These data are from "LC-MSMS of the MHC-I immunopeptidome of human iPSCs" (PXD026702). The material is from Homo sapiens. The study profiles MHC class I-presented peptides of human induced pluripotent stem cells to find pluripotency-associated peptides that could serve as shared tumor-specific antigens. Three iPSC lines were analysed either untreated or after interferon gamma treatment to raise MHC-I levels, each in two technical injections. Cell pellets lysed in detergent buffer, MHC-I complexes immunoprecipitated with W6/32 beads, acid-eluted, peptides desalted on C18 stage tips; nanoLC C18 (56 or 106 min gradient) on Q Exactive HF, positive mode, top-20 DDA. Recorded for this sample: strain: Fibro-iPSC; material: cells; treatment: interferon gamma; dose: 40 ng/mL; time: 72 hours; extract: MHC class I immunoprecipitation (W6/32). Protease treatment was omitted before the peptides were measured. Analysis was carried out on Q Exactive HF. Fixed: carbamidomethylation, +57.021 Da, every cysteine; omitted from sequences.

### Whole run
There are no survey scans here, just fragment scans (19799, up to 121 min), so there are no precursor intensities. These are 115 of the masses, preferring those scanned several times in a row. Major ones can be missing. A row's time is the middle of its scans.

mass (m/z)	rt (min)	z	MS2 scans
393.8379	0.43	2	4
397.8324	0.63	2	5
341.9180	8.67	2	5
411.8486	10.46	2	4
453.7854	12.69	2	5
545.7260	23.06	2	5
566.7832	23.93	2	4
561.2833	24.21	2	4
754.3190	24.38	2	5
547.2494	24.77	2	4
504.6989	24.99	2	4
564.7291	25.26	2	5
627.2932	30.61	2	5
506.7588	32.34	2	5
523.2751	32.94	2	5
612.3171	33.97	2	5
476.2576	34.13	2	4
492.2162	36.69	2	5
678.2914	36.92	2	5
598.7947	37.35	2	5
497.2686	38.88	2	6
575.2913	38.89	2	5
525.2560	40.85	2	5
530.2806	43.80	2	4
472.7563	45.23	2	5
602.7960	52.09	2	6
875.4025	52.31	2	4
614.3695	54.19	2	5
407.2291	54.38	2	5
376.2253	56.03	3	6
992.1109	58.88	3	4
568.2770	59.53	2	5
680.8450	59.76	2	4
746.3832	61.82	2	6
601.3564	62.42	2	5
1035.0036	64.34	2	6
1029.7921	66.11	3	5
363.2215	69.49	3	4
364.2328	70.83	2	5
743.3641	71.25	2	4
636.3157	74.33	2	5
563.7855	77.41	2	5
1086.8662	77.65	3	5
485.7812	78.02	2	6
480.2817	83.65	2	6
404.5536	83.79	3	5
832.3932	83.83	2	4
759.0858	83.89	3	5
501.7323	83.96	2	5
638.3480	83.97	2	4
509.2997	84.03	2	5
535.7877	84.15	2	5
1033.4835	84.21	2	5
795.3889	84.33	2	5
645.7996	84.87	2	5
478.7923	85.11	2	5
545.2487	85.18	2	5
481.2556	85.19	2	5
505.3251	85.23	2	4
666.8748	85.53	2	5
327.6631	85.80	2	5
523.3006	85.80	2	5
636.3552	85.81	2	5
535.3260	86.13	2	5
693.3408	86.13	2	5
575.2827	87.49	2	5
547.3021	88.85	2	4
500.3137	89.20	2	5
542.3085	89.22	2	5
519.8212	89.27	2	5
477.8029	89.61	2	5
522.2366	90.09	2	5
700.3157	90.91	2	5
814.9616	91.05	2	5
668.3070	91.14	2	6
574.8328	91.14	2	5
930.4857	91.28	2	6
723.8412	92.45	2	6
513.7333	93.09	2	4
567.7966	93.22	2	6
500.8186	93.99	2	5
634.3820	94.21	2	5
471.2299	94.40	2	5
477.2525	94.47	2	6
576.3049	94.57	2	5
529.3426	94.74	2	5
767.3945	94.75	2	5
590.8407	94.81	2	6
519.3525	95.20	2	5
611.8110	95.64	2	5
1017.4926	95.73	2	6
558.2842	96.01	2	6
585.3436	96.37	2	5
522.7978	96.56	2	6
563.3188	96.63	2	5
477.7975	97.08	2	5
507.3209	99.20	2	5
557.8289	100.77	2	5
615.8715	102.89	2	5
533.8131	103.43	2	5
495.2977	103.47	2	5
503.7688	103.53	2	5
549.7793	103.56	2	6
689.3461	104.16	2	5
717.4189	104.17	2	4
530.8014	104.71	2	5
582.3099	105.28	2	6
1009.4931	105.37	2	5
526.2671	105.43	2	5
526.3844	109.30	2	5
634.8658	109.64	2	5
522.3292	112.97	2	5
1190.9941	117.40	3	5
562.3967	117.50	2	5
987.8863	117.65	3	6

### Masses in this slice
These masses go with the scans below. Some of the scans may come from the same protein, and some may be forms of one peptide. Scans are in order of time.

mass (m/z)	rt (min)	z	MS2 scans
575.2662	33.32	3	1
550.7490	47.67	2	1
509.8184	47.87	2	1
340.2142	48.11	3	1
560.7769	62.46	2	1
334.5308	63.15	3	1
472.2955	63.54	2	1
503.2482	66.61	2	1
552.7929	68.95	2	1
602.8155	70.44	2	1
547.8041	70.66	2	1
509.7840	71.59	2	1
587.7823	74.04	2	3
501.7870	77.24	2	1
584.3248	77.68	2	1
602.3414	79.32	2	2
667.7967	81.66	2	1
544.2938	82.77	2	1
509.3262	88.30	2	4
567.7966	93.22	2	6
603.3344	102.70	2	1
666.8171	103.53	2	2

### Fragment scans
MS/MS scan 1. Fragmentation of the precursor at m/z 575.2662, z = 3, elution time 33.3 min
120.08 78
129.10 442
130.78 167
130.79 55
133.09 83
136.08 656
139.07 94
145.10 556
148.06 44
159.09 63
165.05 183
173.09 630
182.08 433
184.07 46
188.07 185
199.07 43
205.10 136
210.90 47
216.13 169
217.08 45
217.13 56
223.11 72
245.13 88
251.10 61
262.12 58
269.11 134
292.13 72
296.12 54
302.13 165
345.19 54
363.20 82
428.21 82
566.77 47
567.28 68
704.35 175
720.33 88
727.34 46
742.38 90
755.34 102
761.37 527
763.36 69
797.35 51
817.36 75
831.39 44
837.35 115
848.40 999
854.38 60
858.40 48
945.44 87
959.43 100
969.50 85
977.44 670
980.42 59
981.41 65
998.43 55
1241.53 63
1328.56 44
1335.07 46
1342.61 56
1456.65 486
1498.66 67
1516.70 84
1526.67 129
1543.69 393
Candidate sequences:
#1 SKFNYSGSGGRSGGNSY-[-0.9840] (prob. 90%)
From: Interleukin enhancer-binding factor 3 (ILF3, Q12906)
Peak identities: [(216.13, "b2"), (363.20, "b3"), (727.34, "b6"), (1342.61, "b14"), (1456.65, "b15"), (1543.69, "b16"), (980.42, "y11-NH3"), (345.19, "b3-H2O"), (1526.67, "b16-NH3"), (120.08, "Imm-F"), (136.08, "Imm-Y")]
Likely interfering peptide: TAESGGARQSW, 2+, precursor 575.27. Ions: b2 173.09, y1 205.10, y2 292.13, b3 302.13, y6 704.35, y7 761.37, y8 848.40, b9 858.40, b10 945.44, y9 977.44

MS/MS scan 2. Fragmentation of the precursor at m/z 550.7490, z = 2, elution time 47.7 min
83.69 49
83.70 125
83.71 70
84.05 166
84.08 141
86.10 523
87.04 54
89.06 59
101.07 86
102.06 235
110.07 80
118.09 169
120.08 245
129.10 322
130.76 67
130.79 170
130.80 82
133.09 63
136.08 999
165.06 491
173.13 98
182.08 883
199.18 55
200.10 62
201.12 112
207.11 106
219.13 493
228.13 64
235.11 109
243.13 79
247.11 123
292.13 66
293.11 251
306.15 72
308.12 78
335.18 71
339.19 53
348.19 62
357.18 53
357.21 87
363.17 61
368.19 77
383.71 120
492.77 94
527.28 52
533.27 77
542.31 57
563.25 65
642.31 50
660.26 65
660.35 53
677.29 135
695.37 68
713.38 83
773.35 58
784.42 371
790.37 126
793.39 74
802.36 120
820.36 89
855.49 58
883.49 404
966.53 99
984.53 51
Candidate sequences:
#1 YAAQENLEY (prob. 99%)
From: F-box only protein 21 (FBXO21, O94952)
Peak identities: [(182.08, "y1"), (235.11, "b2"), (306.15, "b3"), (563.25, "b5"), (677.29, "b6"), (790.37, "b7"), (293.11, "y2-H2O"), (660.26, "b6-NH3"), (773.35, "b7-NH3"), (207.11, "a2"), (357.18, "int. ENL"), (84.05, "Imm-E-H2O"), (86.10, "Imm-L/I"), (101.07, "Imm-Q"), (102.06, "Imm-E"), (136.08, "Imm-Y")]

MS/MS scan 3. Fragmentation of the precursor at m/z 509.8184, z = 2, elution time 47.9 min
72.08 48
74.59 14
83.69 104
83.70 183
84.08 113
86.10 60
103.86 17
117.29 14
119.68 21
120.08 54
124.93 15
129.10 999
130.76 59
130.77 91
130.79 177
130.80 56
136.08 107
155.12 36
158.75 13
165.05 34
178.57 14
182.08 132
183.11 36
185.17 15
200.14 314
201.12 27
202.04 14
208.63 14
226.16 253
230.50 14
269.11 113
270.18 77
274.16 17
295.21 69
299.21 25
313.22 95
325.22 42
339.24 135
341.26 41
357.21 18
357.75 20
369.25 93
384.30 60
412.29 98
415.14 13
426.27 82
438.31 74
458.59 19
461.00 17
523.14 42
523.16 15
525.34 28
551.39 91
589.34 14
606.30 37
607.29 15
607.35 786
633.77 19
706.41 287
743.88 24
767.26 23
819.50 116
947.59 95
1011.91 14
Candidate sequences:
#1 AKIVPKISY (prob. 99%)
From: FMR1-interacting protein NUFIP2 (NUFIP2, Q7Z417)
Peak identities: [(182.08, "y1"), (269.11, "y2"), (607.35, "y5"), (706.41, "y6"), (819.50, "y7"), (947.59, "y8"), (200.14, "b2"), (313.22, "b3"), (412.29, "b4"), (589.34, "y5-H2O"), (183.11, "b2-NH3"), (295.21, "b3-H2O"), (384.30, "a4"), (201.12, "int. IS"), (226.16, "int. PK"), (325.22, "int. VPK"), (339.24, "int. PKI"), (341.26, "int. KIV"), (426.27, "int. PKIS"), (438.31, "int. KIVP"), (72.08, "Imm-V"), (84.08, "Imm-K-NH3"), (86.10, "Imm-L/I"), (136.08, "Imm-Y")]

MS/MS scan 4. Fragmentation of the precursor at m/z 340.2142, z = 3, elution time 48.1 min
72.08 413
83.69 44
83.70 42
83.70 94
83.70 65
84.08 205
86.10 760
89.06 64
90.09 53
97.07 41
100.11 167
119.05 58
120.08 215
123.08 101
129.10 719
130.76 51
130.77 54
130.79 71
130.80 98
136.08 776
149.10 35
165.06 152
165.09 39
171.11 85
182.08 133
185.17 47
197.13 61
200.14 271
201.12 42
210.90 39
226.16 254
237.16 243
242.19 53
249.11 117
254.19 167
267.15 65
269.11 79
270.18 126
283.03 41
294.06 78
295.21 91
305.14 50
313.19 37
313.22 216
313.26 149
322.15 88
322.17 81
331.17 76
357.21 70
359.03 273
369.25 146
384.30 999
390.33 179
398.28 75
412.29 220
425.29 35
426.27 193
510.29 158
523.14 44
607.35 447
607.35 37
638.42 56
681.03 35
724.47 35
Same neutral mass as scan 3, at another charge and at about the same time. Recurring here: that scan's b2, b3, b4, y1, y2 and y5.
Candidate sequences:
#1 AKIVPKISY (prob. 99%)
From: FMR1-interacting protein NUFIP2 (NUFIP2, Q7Z417)
Peak identities: [(182.08, "y1"), (269.11, "y2"), (510.29, "y4"), (607.35, "y5"), (200.14, "b2"), (313.22, "b3"), (412.29, "b4"), (295.21, "b3-H2O"), (384.30, "a4"), (426.27, "int. PKIS"), (72.08, "Imm-V"), (84.08, "Imm-K-NH3"), (86.10, "Imm-L/I"), (136.08, "Imm-Y")]

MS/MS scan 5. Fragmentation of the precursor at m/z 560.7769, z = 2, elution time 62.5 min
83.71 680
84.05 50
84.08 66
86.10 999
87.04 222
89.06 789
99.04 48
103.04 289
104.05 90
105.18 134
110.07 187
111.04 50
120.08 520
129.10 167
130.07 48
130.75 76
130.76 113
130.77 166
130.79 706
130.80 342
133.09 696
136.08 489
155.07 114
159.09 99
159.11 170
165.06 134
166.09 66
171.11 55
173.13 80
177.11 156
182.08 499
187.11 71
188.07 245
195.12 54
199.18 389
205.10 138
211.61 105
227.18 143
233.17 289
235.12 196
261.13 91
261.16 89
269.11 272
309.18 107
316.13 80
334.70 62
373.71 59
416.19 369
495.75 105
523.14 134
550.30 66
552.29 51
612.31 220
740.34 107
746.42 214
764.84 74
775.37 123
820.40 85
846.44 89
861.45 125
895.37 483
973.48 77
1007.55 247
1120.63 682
Candidate sequences:
#1 FPTYPVPHY (prob. 99%)
From: Spermatid perinuclear RNA-binding protein (STRBP, Q96SI9)
Peak identities: [(182.08, "y1"), (416.19, "y3"), (612.31, "y5"), (775.37, "y6"), (973.48, "y8"), (110.07, "Imm-H"), (120.08, "Imm-F"), (136.08, "Imm-Y")]

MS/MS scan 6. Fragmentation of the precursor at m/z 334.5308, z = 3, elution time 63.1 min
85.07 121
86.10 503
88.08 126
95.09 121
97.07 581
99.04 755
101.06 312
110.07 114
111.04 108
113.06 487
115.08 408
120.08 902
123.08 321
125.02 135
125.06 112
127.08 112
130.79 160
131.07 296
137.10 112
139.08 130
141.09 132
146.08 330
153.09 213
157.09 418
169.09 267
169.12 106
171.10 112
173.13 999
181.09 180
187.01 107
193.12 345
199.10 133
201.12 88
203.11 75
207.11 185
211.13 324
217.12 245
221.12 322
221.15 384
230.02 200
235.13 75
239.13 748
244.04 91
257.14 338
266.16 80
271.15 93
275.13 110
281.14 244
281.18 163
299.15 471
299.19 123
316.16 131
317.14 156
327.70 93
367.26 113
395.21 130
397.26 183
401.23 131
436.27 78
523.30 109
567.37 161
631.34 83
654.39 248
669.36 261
Candidate sequences:
#1 SLFSAVHKI (prob. 99%)
From: Erlin-2 (ERLIN2, O94905)
Peak identities: [(397.26, "y3"), (567.37, "y5"), (654.39, "y6"), (327.70, "y6²⁺"), (401.23, "y7²⁺"), (201.12, "b2"), (173.13, "a2"), (395.21, "int. SAVH"), (436.27, "int. AVHK"), (86.10, "Imm-L/I"), (110.07, "Imm-H"), (120.08, "Imm-F")]

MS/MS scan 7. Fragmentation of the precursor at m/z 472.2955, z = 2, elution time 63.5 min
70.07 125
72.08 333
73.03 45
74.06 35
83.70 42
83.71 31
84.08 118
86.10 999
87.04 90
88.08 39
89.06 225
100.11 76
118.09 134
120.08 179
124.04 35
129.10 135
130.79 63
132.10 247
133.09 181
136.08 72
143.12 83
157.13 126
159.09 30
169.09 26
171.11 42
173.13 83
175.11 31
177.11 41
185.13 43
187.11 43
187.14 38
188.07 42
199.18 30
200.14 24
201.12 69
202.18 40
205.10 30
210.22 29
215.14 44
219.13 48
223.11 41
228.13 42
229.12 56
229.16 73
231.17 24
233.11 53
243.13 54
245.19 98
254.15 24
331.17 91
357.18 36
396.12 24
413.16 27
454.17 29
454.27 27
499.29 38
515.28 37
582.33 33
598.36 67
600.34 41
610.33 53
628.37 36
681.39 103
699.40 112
Candidate sequences: unknown

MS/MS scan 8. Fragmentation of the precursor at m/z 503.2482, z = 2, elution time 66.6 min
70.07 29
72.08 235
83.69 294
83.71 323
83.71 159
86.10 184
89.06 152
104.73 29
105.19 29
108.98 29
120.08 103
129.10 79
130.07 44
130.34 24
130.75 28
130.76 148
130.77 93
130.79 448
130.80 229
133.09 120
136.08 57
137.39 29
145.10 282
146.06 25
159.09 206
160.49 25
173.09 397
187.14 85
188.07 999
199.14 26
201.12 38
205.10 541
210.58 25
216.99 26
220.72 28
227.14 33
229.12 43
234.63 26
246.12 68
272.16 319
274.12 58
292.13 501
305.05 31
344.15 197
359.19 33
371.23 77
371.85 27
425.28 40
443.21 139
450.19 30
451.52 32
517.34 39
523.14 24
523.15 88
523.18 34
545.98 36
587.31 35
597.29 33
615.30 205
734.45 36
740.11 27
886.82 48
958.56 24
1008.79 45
Candidate sequences:
#1 TAVVEDVSW (prob. 99%)
From: Histone-binding protein RBBP4 (RBBP4, Q09028)
Peak identities: [(205.10, "y1"), (292.13, "y2"), (173.09, "b2"), (272.16, "b3"), (371.23, "b4"), (615.30, "b6"), (274.12, "y2-H2O"), (597.29, "b6-H2O"), (145.10, "a2"), (344.15, "int. VED"), (443.21, "int. VVED"), (72.08, "Imm-V"), (159.09, "Imm-W")]

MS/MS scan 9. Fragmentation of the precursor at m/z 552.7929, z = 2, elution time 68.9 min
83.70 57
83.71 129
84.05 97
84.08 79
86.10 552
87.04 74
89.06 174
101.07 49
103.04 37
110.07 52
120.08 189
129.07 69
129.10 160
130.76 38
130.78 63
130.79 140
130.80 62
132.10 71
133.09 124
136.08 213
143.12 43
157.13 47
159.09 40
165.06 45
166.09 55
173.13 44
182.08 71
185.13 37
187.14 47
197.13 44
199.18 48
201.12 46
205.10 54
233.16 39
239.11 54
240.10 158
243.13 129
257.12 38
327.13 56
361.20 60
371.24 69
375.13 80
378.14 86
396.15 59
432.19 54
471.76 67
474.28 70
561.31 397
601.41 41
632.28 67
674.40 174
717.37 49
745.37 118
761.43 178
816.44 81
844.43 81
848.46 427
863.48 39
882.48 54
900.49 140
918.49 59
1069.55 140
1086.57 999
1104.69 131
Candidate sequences:
#1 QQSSLSLRW (prob. 99%)
From: Nucleolar protein 14 (NOP14, P78316)
Peak identities: [(205.10, "y1"), (361.20, "y2"), (474.28, "y3"), (561.31, "y4"), (674.40, "y5"), (761.43, "y6"), (848.46, "y7"), (257.12, "b2"), (900.49, "b8"), (239.11, "b2-H2O"), (240.10, "b2-NH3"), (327.13, "b3-NH3"), (882.48, "b8-H2O"), (101.07, "a1"), (84.05, "Imm-Q-NH3"), (86.10, "Imm-L/I"), (159.09, "Imm-W")]

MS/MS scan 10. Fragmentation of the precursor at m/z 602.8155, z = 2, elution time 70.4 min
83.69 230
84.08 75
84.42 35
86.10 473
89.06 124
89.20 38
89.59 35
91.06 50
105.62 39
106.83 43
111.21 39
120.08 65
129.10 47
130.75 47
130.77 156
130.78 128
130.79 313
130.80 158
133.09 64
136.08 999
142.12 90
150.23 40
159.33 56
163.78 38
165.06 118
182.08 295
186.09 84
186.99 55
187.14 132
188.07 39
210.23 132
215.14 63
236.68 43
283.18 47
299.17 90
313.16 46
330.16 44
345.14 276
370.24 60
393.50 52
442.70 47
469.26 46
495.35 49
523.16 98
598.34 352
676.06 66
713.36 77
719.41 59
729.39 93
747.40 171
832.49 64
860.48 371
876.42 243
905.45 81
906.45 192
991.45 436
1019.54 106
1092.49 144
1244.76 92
Candidate sequences:
#1 KQIFETIYY (prob. 80%)
From: Ribonucleoside-diphosphate reductase large subunit (RRM1, P23921), if the peptide is right
Peak identities: [(182.08, "y1"), (345.14, "y2"), (370.24, "b3"), (747.40, "b6"), (860.48, "b7"), (729.39, "b6-H2O"), (719.41, "a6"), (832.49, "a7"), (84.08, "Imm-K-NH3"), (86.10, "Imm-L/I"), (120.08, "Imm-F"), (136.08, "Imm-Y")]

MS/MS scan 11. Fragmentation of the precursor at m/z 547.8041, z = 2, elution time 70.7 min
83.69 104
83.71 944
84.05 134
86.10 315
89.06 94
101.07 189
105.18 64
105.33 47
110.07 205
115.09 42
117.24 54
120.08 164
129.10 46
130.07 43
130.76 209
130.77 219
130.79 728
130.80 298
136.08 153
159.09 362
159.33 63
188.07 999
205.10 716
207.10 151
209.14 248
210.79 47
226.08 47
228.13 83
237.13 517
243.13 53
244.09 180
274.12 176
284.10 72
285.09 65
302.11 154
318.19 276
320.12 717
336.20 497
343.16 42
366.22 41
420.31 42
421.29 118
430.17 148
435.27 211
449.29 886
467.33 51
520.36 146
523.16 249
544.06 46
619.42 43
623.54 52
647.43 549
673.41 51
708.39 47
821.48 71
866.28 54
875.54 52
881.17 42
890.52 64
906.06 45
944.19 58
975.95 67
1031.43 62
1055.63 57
Candidate sequences:
#1 HVVIVVQDW (prob. 99%)
From: Nonsense-mediated mRNA decay factor SMG9 (SMG9, Q9H0W8)
Peak identities: [(205.10, "y1"), (320.12, "y2"), (237.13, "b2"), (336.20, "b3"), (449.29, "b4"), (647.43, "b6"), (890.52, "b8"), (302.11, "y2-H2O"), (430.17, "y3-H2O"), (318.19, "b3-H2O"), (209.14, "a2"), (421.29, "a4"), (228.13, "int. VQ"), (244.09, "int. QD"), (343.16, "int. VQD"), (84.05, "Imm-Q-NH3"), (86.10, "Imm-L/I"), (101.07, "Imm-Q"), (110.07, "Imm-H"), (159.09, "Imm-W")]

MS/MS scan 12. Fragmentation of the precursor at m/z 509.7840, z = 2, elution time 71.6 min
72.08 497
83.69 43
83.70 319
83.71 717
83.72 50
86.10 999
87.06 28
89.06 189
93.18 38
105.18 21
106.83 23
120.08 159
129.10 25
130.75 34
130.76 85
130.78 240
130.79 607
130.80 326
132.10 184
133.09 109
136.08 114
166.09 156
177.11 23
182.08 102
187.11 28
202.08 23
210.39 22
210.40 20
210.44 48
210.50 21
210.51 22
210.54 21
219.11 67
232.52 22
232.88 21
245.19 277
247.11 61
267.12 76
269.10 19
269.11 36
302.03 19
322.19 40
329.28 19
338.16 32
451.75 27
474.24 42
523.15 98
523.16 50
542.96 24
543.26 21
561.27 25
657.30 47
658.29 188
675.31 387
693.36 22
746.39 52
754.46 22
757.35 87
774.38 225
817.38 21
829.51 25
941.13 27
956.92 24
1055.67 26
Candidate sequences:
#1 VM[+15.9949]LNSNVLL (prob. 99%)
From: Neuroligin-4, X-linked (NLGN4X, Q8N0W4) (or a close relative)
Peak identities: [(132.10, "y1"), (245.19, "y2"), (247.11, "b2"), (474.24, "b4"), (561.27, "b5"), (675.31, "b6"), (774.38, "b7"), (543.26, "b5-H2O"), (657.30, "b6-H2O"), (658.29, "b6-NH3"), (757.35, "b7-NH3"), (746.39, "a7"), (202.08, "int. NS"), (72.08, "Imm-V"), (86.10, "Imm-L/I"), (87.06, "Imm-N")]

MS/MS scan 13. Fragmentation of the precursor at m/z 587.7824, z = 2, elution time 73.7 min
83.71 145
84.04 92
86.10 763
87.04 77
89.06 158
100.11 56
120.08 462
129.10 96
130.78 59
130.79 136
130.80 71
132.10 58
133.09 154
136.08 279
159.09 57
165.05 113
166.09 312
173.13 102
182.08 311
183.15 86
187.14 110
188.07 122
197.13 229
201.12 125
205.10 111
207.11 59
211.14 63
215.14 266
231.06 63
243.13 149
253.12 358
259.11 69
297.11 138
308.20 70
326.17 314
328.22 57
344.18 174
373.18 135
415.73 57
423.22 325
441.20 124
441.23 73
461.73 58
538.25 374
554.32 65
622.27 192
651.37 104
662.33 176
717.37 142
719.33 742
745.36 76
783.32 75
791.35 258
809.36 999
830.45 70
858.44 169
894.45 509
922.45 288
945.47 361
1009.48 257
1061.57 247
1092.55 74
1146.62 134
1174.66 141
Candidate sequences:
#1 TQREFM[+15.9949]LSF (prob. 99%)
From: SWI/SNF-related matrix-associated actin-dependent regulator of chromatin subfamily D member 1 (SMARCD1, Q96GM5)
Peak identities: [(166.09, "y1"), (253.12, "y2"), (662.33, "b5"), (809.36, "b6"), (922.45, "b7"), (461.73, "b7²⁺"), (1009.48, "b8"), (745.36, "b6-CH4SO"), (791.35, "b6-H2O"), (858.44, "b7-CH4SO"), (894.45, "a7"), (84.04, "Imm-E-H2O"), (86.10, "Imm-L/I"), (120.08, "Imm-F")]
Likely interfering peptide: LTELPPLDDY, 2+, precursor 588.30. Ions: y1 182.08, b2 215.14, y2 297.11, b3 344.18, b5 554.32, y5 622.27, b6 651.37, y6 719.33

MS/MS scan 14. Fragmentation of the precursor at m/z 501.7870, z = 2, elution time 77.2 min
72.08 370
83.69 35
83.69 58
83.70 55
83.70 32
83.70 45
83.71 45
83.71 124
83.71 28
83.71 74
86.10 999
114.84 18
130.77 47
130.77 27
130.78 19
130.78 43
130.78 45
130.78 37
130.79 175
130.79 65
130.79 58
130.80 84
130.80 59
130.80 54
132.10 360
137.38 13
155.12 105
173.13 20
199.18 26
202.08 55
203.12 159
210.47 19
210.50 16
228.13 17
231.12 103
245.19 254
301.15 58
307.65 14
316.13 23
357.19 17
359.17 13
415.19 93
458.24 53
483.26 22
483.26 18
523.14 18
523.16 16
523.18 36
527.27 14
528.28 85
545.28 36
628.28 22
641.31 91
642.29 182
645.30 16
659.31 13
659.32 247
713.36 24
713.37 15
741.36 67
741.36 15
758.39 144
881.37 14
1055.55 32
Relative to scan 12, the neutral mass is about 15.99 Da lighter. The peaks in common include scan 12's y1 and y2. Moved by the same mass: that scan's b2 to 231.12, b4 to 458.24, b5 to 545.28, b6 to 659.32, b7 to 758.39.
Candidate sequences:
#1 VMLNSNVLL (prob. 99%)
From: Neuroligin-4, X-linked (NLGN4X, Q8N0W4) (or a close relative)
Peak identities: [(132.10, "y1"), (245.19, "y2"), (231.12, "b2"), (458.24, "b4"), (545.28, "b5"), (659.32, "b6"), (758.39, "b7"), (527.27, "b5-H2O"), (641.31, "b6-H2O"), (642.29, "b6-NH3"), (741.36, "b7-NH3"), (203.12, "a2"), (202.08, "int. NS"), (228.13, "int. LN"), (301.15, "int. SNV"), (316.13, "int. NSN"), (359.17, "int. MLN"), (415.19, "int. NSNV"), (72.08, "Imm-V"), (86.10, "Imm-L/I")]

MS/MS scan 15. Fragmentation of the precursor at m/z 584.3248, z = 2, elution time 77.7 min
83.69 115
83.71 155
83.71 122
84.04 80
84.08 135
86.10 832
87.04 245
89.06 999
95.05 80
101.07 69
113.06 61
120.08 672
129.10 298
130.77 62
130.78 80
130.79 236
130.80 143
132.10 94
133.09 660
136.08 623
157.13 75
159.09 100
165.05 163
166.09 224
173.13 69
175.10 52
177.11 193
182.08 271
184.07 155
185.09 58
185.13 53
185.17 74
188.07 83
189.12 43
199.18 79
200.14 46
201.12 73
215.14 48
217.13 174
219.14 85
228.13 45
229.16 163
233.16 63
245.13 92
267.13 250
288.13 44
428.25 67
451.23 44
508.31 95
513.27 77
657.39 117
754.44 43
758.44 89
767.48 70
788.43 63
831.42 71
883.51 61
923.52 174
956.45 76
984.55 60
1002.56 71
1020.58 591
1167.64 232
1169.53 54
Candidate sequences:
#1 FPSTNIKITF (prob. 99%)
From: Forkhead box protein K2 (FOXK2, Q01167)
Peak identities: [(166.09, "y1"), (267.13, "y2"), (508.31, "y4"), (923.52, "y8"), (1020.58, "y9"), (245.13, "b2"), (788.43, "b7"), (1002.56, "b9"), (883.51, "b8-H2O"), (984.55, "b9-H2O"), (217.13, "a2"), (1167.64, "p"), (513.27, "int. PSTNI"), (84.08, "Imm-K-NH3"), (86.10, "Imm-L/I"), (120.08, "Imm-F")]

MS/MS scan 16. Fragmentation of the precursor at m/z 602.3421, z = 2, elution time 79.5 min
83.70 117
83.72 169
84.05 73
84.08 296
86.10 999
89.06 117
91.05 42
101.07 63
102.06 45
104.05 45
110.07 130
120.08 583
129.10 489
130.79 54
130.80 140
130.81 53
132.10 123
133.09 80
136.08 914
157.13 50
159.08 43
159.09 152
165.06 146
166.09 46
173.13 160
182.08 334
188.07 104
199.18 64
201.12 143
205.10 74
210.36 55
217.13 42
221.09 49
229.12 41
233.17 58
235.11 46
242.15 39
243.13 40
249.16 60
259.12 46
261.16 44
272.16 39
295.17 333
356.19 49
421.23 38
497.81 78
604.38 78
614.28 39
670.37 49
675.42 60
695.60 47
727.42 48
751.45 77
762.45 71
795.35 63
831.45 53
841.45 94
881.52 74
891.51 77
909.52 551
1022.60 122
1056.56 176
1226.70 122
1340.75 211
Candidate sequences:
#1 KKSFLFSALY (prob. 90%)
From: Very long chain fatty acid elongase 6 (ELOVL6, Q9H5J4)
Peak identities: [(182.08, "y1"), (295.17, "y2"), (604.38, "b5"), (751.45, "b6"), (909.52, "b8"), (1022.60, "b9"), (891.51, "b8-H2O"), (881.52, "a8"), (159.08, "int. SA"), (233.17, "int. FL-CO"), (235.11, "int. SF"), (261.16, "int. FL"), (272.16, "int. SAL"), (84.08, "Imm-K-NH3"), (86.10, "Imm-L/I"), (120.08, "Imm-F"), (136.08, "Imm-Y")]

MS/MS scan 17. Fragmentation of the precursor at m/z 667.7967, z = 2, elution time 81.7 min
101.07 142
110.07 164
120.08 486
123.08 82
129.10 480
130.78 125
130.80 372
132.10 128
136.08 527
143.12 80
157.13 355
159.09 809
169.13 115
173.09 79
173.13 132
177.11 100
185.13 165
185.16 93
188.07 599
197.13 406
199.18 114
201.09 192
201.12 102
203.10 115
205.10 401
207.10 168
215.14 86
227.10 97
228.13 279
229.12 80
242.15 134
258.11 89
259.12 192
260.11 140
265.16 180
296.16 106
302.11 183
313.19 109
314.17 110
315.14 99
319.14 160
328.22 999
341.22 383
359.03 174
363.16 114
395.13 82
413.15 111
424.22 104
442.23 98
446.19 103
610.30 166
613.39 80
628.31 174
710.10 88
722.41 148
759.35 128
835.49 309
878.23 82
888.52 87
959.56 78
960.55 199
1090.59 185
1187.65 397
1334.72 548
Candidate sequences:
#1 EAIQWMQENW (prob. 99%)
From: Very long chain fatty acid elongase 6 (ELOVL6, Q9H5J4)
Peak identities: [(205.10, "y1"), (319.14, "y2"), (201.09, "b2"), (314.17, "b3"), (442.23, "b4"), (628.31, "b5"), (759.35, "b6"), (302.11, "y2-NH3"), (296.16, "b3-H2O"), (424.22, "b4-H2O"), (610.30, "b5-H2O"), (173.09, "a2"), (313.19, "int. AIQ"), (446.19, "int. QWM"), (101.07, "Imm-Q"), (159.09, "Imm-W")]

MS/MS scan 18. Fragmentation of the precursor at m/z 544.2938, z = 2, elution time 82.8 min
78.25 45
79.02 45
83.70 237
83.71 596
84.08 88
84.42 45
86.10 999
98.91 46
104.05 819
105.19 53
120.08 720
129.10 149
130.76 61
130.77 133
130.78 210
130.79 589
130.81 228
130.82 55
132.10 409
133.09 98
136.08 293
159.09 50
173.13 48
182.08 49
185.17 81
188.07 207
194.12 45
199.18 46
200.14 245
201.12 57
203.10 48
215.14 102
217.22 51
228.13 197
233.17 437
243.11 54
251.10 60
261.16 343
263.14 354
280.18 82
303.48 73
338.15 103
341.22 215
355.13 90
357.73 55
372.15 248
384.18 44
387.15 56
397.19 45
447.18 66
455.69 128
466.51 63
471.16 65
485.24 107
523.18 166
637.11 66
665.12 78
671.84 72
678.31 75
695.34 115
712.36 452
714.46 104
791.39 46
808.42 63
Candidate sequences:
#1 NLINQEIML (prob. 99%)
From: Tyrosine-protein phosphatase non-receptor type 13 (PTPN13, Q12923)
Peak identities: [(132.10, "y1"), (263.14, "y2"), (228.13, "b2"), (341.22, "b3"), (712.36, "b6"), (695.34, "b6-NH3"), (808.42, "b7-NH3"), (200.14, "a2"), (372.15, "int. NQE"), (485.24, "int. INQE"), (86.10, "Imm-L/I"), (104.05, "Imm-M")]

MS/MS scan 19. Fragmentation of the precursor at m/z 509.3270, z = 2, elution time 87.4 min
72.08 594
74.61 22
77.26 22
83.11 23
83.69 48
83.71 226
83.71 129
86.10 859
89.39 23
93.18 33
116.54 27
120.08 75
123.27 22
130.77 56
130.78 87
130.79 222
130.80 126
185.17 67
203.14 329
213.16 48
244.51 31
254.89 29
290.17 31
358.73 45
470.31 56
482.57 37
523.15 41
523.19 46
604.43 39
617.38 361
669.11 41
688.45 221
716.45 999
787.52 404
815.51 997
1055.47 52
Candidate sequences:
#1 RLLSFVVLA (prob. 80%)
From: Translocon-associated protein subunit beta (SSR2, P43308), if the peptide is right
Peak identities: [(203.14, "y2"), (470.31, "b4"), (617.38, "b5"), (716.45, "b6"), (358.73, "b6²⁺"), (815.51, "b7"), (688.45, "a6"), (787.52, "a7"), (185.17, "int. VL-CO"), (213.16, "int. VL"), (72.08, "Imm-V"), (86.10, "Imm-L/I"), (120.08, "Imm-F")]

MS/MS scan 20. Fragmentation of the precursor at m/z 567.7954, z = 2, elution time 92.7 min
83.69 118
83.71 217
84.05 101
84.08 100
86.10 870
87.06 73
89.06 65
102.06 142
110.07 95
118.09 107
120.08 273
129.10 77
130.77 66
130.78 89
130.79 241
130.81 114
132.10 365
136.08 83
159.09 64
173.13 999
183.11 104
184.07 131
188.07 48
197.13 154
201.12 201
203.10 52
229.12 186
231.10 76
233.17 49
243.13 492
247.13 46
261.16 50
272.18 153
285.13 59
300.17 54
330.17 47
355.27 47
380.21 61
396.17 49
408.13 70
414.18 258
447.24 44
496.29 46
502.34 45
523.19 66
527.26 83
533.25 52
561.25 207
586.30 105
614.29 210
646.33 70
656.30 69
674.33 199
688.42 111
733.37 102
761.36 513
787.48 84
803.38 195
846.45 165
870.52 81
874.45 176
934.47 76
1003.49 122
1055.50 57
Candidate sequences:
#1 SLFEHFIEL (prob. 99%)
From: WD repeat and FYVE domain-containing protein 3 (WDFY3, Q8IZQ1)
Peak identities: [(132.10, "y1"), (934.47, "y7"), (201.12, "b2"), (614.29, "b5"), (761.36, "b6"), (874.45, "b7"), (1003.49, "b8"), (243.13, "y2-H2O"), (183.11, "b2-H2O"), (173.13, "a2"), (586.30, "a5"), (733.37, "a6"), (846.45, "a7"), (233.17, "int. LF-CO"), (261.16, "int. LF"), (285.13, "int. HF"), (396.17, "int. FEH-H2O"), (414.18, "int. FEH"), (527.26, "int. LFEH"), (561.25, "int. FEHF"), (84.05, "Imm-E-H2O"), (86.10, "Imm-L/I"), (102.06, "Imm-E"), (110.07, "Imm-H"), (120.08, "Imm-F")]
Likely interfering peptide: KLLFWVTEV, 2+, precursor 567.83. Ions: y1 118.09, y2 247.13, b3 355.27, y4 447.24, b4 502.34, b5 688.42, b6 787.48

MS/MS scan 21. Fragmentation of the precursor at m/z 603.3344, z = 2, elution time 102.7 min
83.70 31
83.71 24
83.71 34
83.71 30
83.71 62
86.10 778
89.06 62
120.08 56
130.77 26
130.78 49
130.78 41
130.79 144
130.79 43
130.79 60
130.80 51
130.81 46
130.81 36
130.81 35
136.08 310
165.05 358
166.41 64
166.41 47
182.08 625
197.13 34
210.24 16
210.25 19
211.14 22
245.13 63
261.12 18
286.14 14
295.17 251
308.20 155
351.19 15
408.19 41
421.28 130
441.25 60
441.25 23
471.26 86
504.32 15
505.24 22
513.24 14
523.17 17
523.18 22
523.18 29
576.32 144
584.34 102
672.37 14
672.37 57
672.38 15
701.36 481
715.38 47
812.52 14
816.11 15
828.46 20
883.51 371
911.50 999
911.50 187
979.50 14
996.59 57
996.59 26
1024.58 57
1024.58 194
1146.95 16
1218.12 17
Candidate sequences:
#1 YPFPVPPLLY (prob. 99%)
From: Double-stranded RNA-binding protein Staufen homolog 1 (STAU1, O95793)
Peak identities: [(182.08, "y1"), (295.17, "y2"), (261.12, "b2"), (408.19, "b3"), (505.24, "b4"), (701.36, "b6"), (911.50, "b8"), (1024.58, "b9"), (883.51, "a8"), (996.59, "a9"), (197.13, "int. PV"), (211.14, "int. PL"), (245.13, "int. PF"), (308.20, "int. PPL"), (421.28, "int. PPLL"), (441.25, "int. PFPV"), (504.32, "int. PVPPL"), (86.10, "Imm-L/I"), (120.08, "Imm-F"), (136.08, "Imm-Y")]

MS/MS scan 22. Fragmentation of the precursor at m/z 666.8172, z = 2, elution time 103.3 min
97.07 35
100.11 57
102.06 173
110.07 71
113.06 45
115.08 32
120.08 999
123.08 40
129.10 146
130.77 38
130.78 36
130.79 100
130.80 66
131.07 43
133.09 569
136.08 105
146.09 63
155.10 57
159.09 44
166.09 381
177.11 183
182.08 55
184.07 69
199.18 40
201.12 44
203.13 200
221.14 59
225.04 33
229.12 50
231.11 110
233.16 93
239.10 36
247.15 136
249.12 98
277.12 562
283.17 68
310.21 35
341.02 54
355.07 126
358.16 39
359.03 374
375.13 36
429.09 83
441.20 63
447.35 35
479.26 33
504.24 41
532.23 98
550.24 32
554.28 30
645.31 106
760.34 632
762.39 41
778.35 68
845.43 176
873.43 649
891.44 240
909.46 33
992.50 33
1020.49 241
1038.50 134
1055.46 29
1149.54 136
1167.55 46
Candidate sequences:
#1 EPWHLDIFEF (prob. 99%)
From: Ribonucleoside-diphosphate reductase large subunit (RRM1, P23921)
Peak identities: [(166.09, "y1"), (550.24, "b4"), (778.35, "b6"), (891.44, "b7"), (1038.50, "b8"), (1167.55, "b9"), (277.12, "y2-H2O"), (532.23, "b4-H2O"), (645.31, "b5-H2O"), (760.34, "b6-H2O"), (873.43, "b7-H2O"), (1020.49, "b8-H2O"), (1149.54, "b9-H2O"), (102.06, "a1"), (201.12, "int. LD-CO"), (229.12, "int. LD"), (479.26, "int. HLDI"), (762.39, "int. PWHLDI"), (110.07, "Imm-H"), (120.08, "Imm-F"), (159.09, "Imm-W")]

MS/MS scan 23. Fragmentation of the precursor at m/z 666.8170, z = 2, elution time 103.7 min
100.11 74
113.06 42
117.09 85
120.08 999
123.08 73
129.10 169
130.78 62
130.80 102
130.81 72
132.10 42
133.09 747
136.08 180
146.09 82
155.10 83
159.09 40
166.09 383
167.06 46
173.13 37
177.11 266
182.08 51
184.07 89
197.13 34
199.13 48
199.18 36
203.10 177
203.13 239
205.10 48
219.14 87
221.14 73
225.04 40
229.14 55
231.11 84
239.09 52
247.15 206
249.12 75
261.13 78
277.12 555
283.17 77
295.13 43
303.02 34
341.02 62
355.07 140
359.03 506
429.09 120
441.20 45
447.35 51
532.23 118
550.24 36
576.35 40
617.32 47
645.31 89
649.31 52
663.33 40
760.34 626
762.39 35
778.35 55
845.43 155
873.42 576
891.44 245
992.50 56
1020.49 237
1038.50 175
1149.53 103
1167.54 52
The same precursor as scan 22 and at about the same time. The peaks in common include scan 22's b4, b6, b7, b8, b9 and y1.
Candidate sequences:
#1 EPWHLDIFEF (prob. 99%)
From: Ribonucleoside-diphosphate reductase large subunit (RRM1, P23921)
Peak identities: [(166.09, "y1"), (295.13, "y2"), (550.24, "b4"), (663.33, "b5"), (778.35, "b6"), (891.44, "b7"), (1038.50, "b8"), (1167.54, "b9"), (277.12, "y2-H2O"), (532.23, "b4-H2O"), (645.31, "b5-H2O"), (760.34, "b6-H2O"), (873.42, "b7-H2O"), (1020.49, "b8-H2O"), (1149.53, "b9-H2O"), (649.31, "int. PWHLD"), (762.39, "int. PWHLDI"), (120.08, "Imm-F"), (159.09, "Imm-W")]

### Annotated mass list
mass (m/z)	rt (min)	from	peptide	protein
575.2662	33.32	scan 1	SKFNYSGSGGRSGGNSY-[-0.9840]	ILF3
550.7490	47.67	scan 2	YAAQENLEY	FBXO21
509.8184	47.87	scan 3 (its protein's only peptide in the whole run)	AKIVPKISY	NUFIP2 (rests on one peptide)
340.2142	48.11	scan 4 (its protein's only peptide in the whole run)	AKIVPKISY	NUFIP2 (rests on one peptide)
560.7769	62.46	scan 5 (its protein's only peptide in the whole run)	FPTYPVPHY	STRBP (rests on one peptide)
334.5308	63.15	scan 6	SLFSAVHKI	ERLIN2
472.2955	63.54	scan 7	unknown	-
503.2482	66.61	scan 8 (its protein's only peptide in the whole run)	TAVVEDVSW	RBBP4 (rests on one peptide)
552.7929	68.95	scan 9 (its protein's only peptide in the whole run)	QQSSLSLRW	NOP14 (rests on one peptide)
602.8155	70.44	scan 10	KQIFETIYY (uncertain)	RRM1, if the peptide is right
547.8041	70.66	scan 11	HVVIVVQDW	SMG9
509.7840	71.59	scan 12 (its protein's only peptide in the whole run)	VM[+15.9949]LNSNVLL	NLGN4X (or a close relative) (rests on one peptide)
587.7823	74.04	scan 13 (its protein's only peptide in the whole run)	TQREFM[+15.9949]LSF	SMARCD1 (rests on one peptide)
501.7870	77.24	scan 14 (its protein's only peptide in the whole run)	VMLNSNVLL	NLGN4X (or a close relative) (rests on one peptide)
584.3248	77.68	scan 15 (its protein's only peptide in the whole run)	FPSTNIKITF	FOXK2 (rests on one peptide)
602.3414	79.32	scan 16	KKSFLFSALY	ELOVL6
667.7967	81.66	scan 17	EAIQWMQENW	ELOVL6
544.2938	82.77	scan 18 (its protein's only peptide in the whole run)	NLINQEIML	PTPN13 (rests on one peptide)
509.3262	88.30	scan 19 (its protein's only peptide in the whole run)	RLLSFVVLA (uncertain)	SSR2, if the peptide is right (rests on one peptide)
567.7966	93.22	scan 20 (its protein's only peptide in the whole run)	SLFEHFIEL	WDFY3 (rests on one peptide)
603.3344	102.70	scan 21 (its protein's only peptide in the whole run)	YPFPVPPLLY	STAU1 (rests on one peptide)
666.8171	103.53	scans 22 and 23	EPWHLDIFEF	RRM1

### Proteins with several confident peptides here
- Scans 16 and 17: 2 peptides of Very long chain fatty acid elongase 6 (ELOVL6, Q9H5J4). These scans cover residues 21-40 of its 265 residues.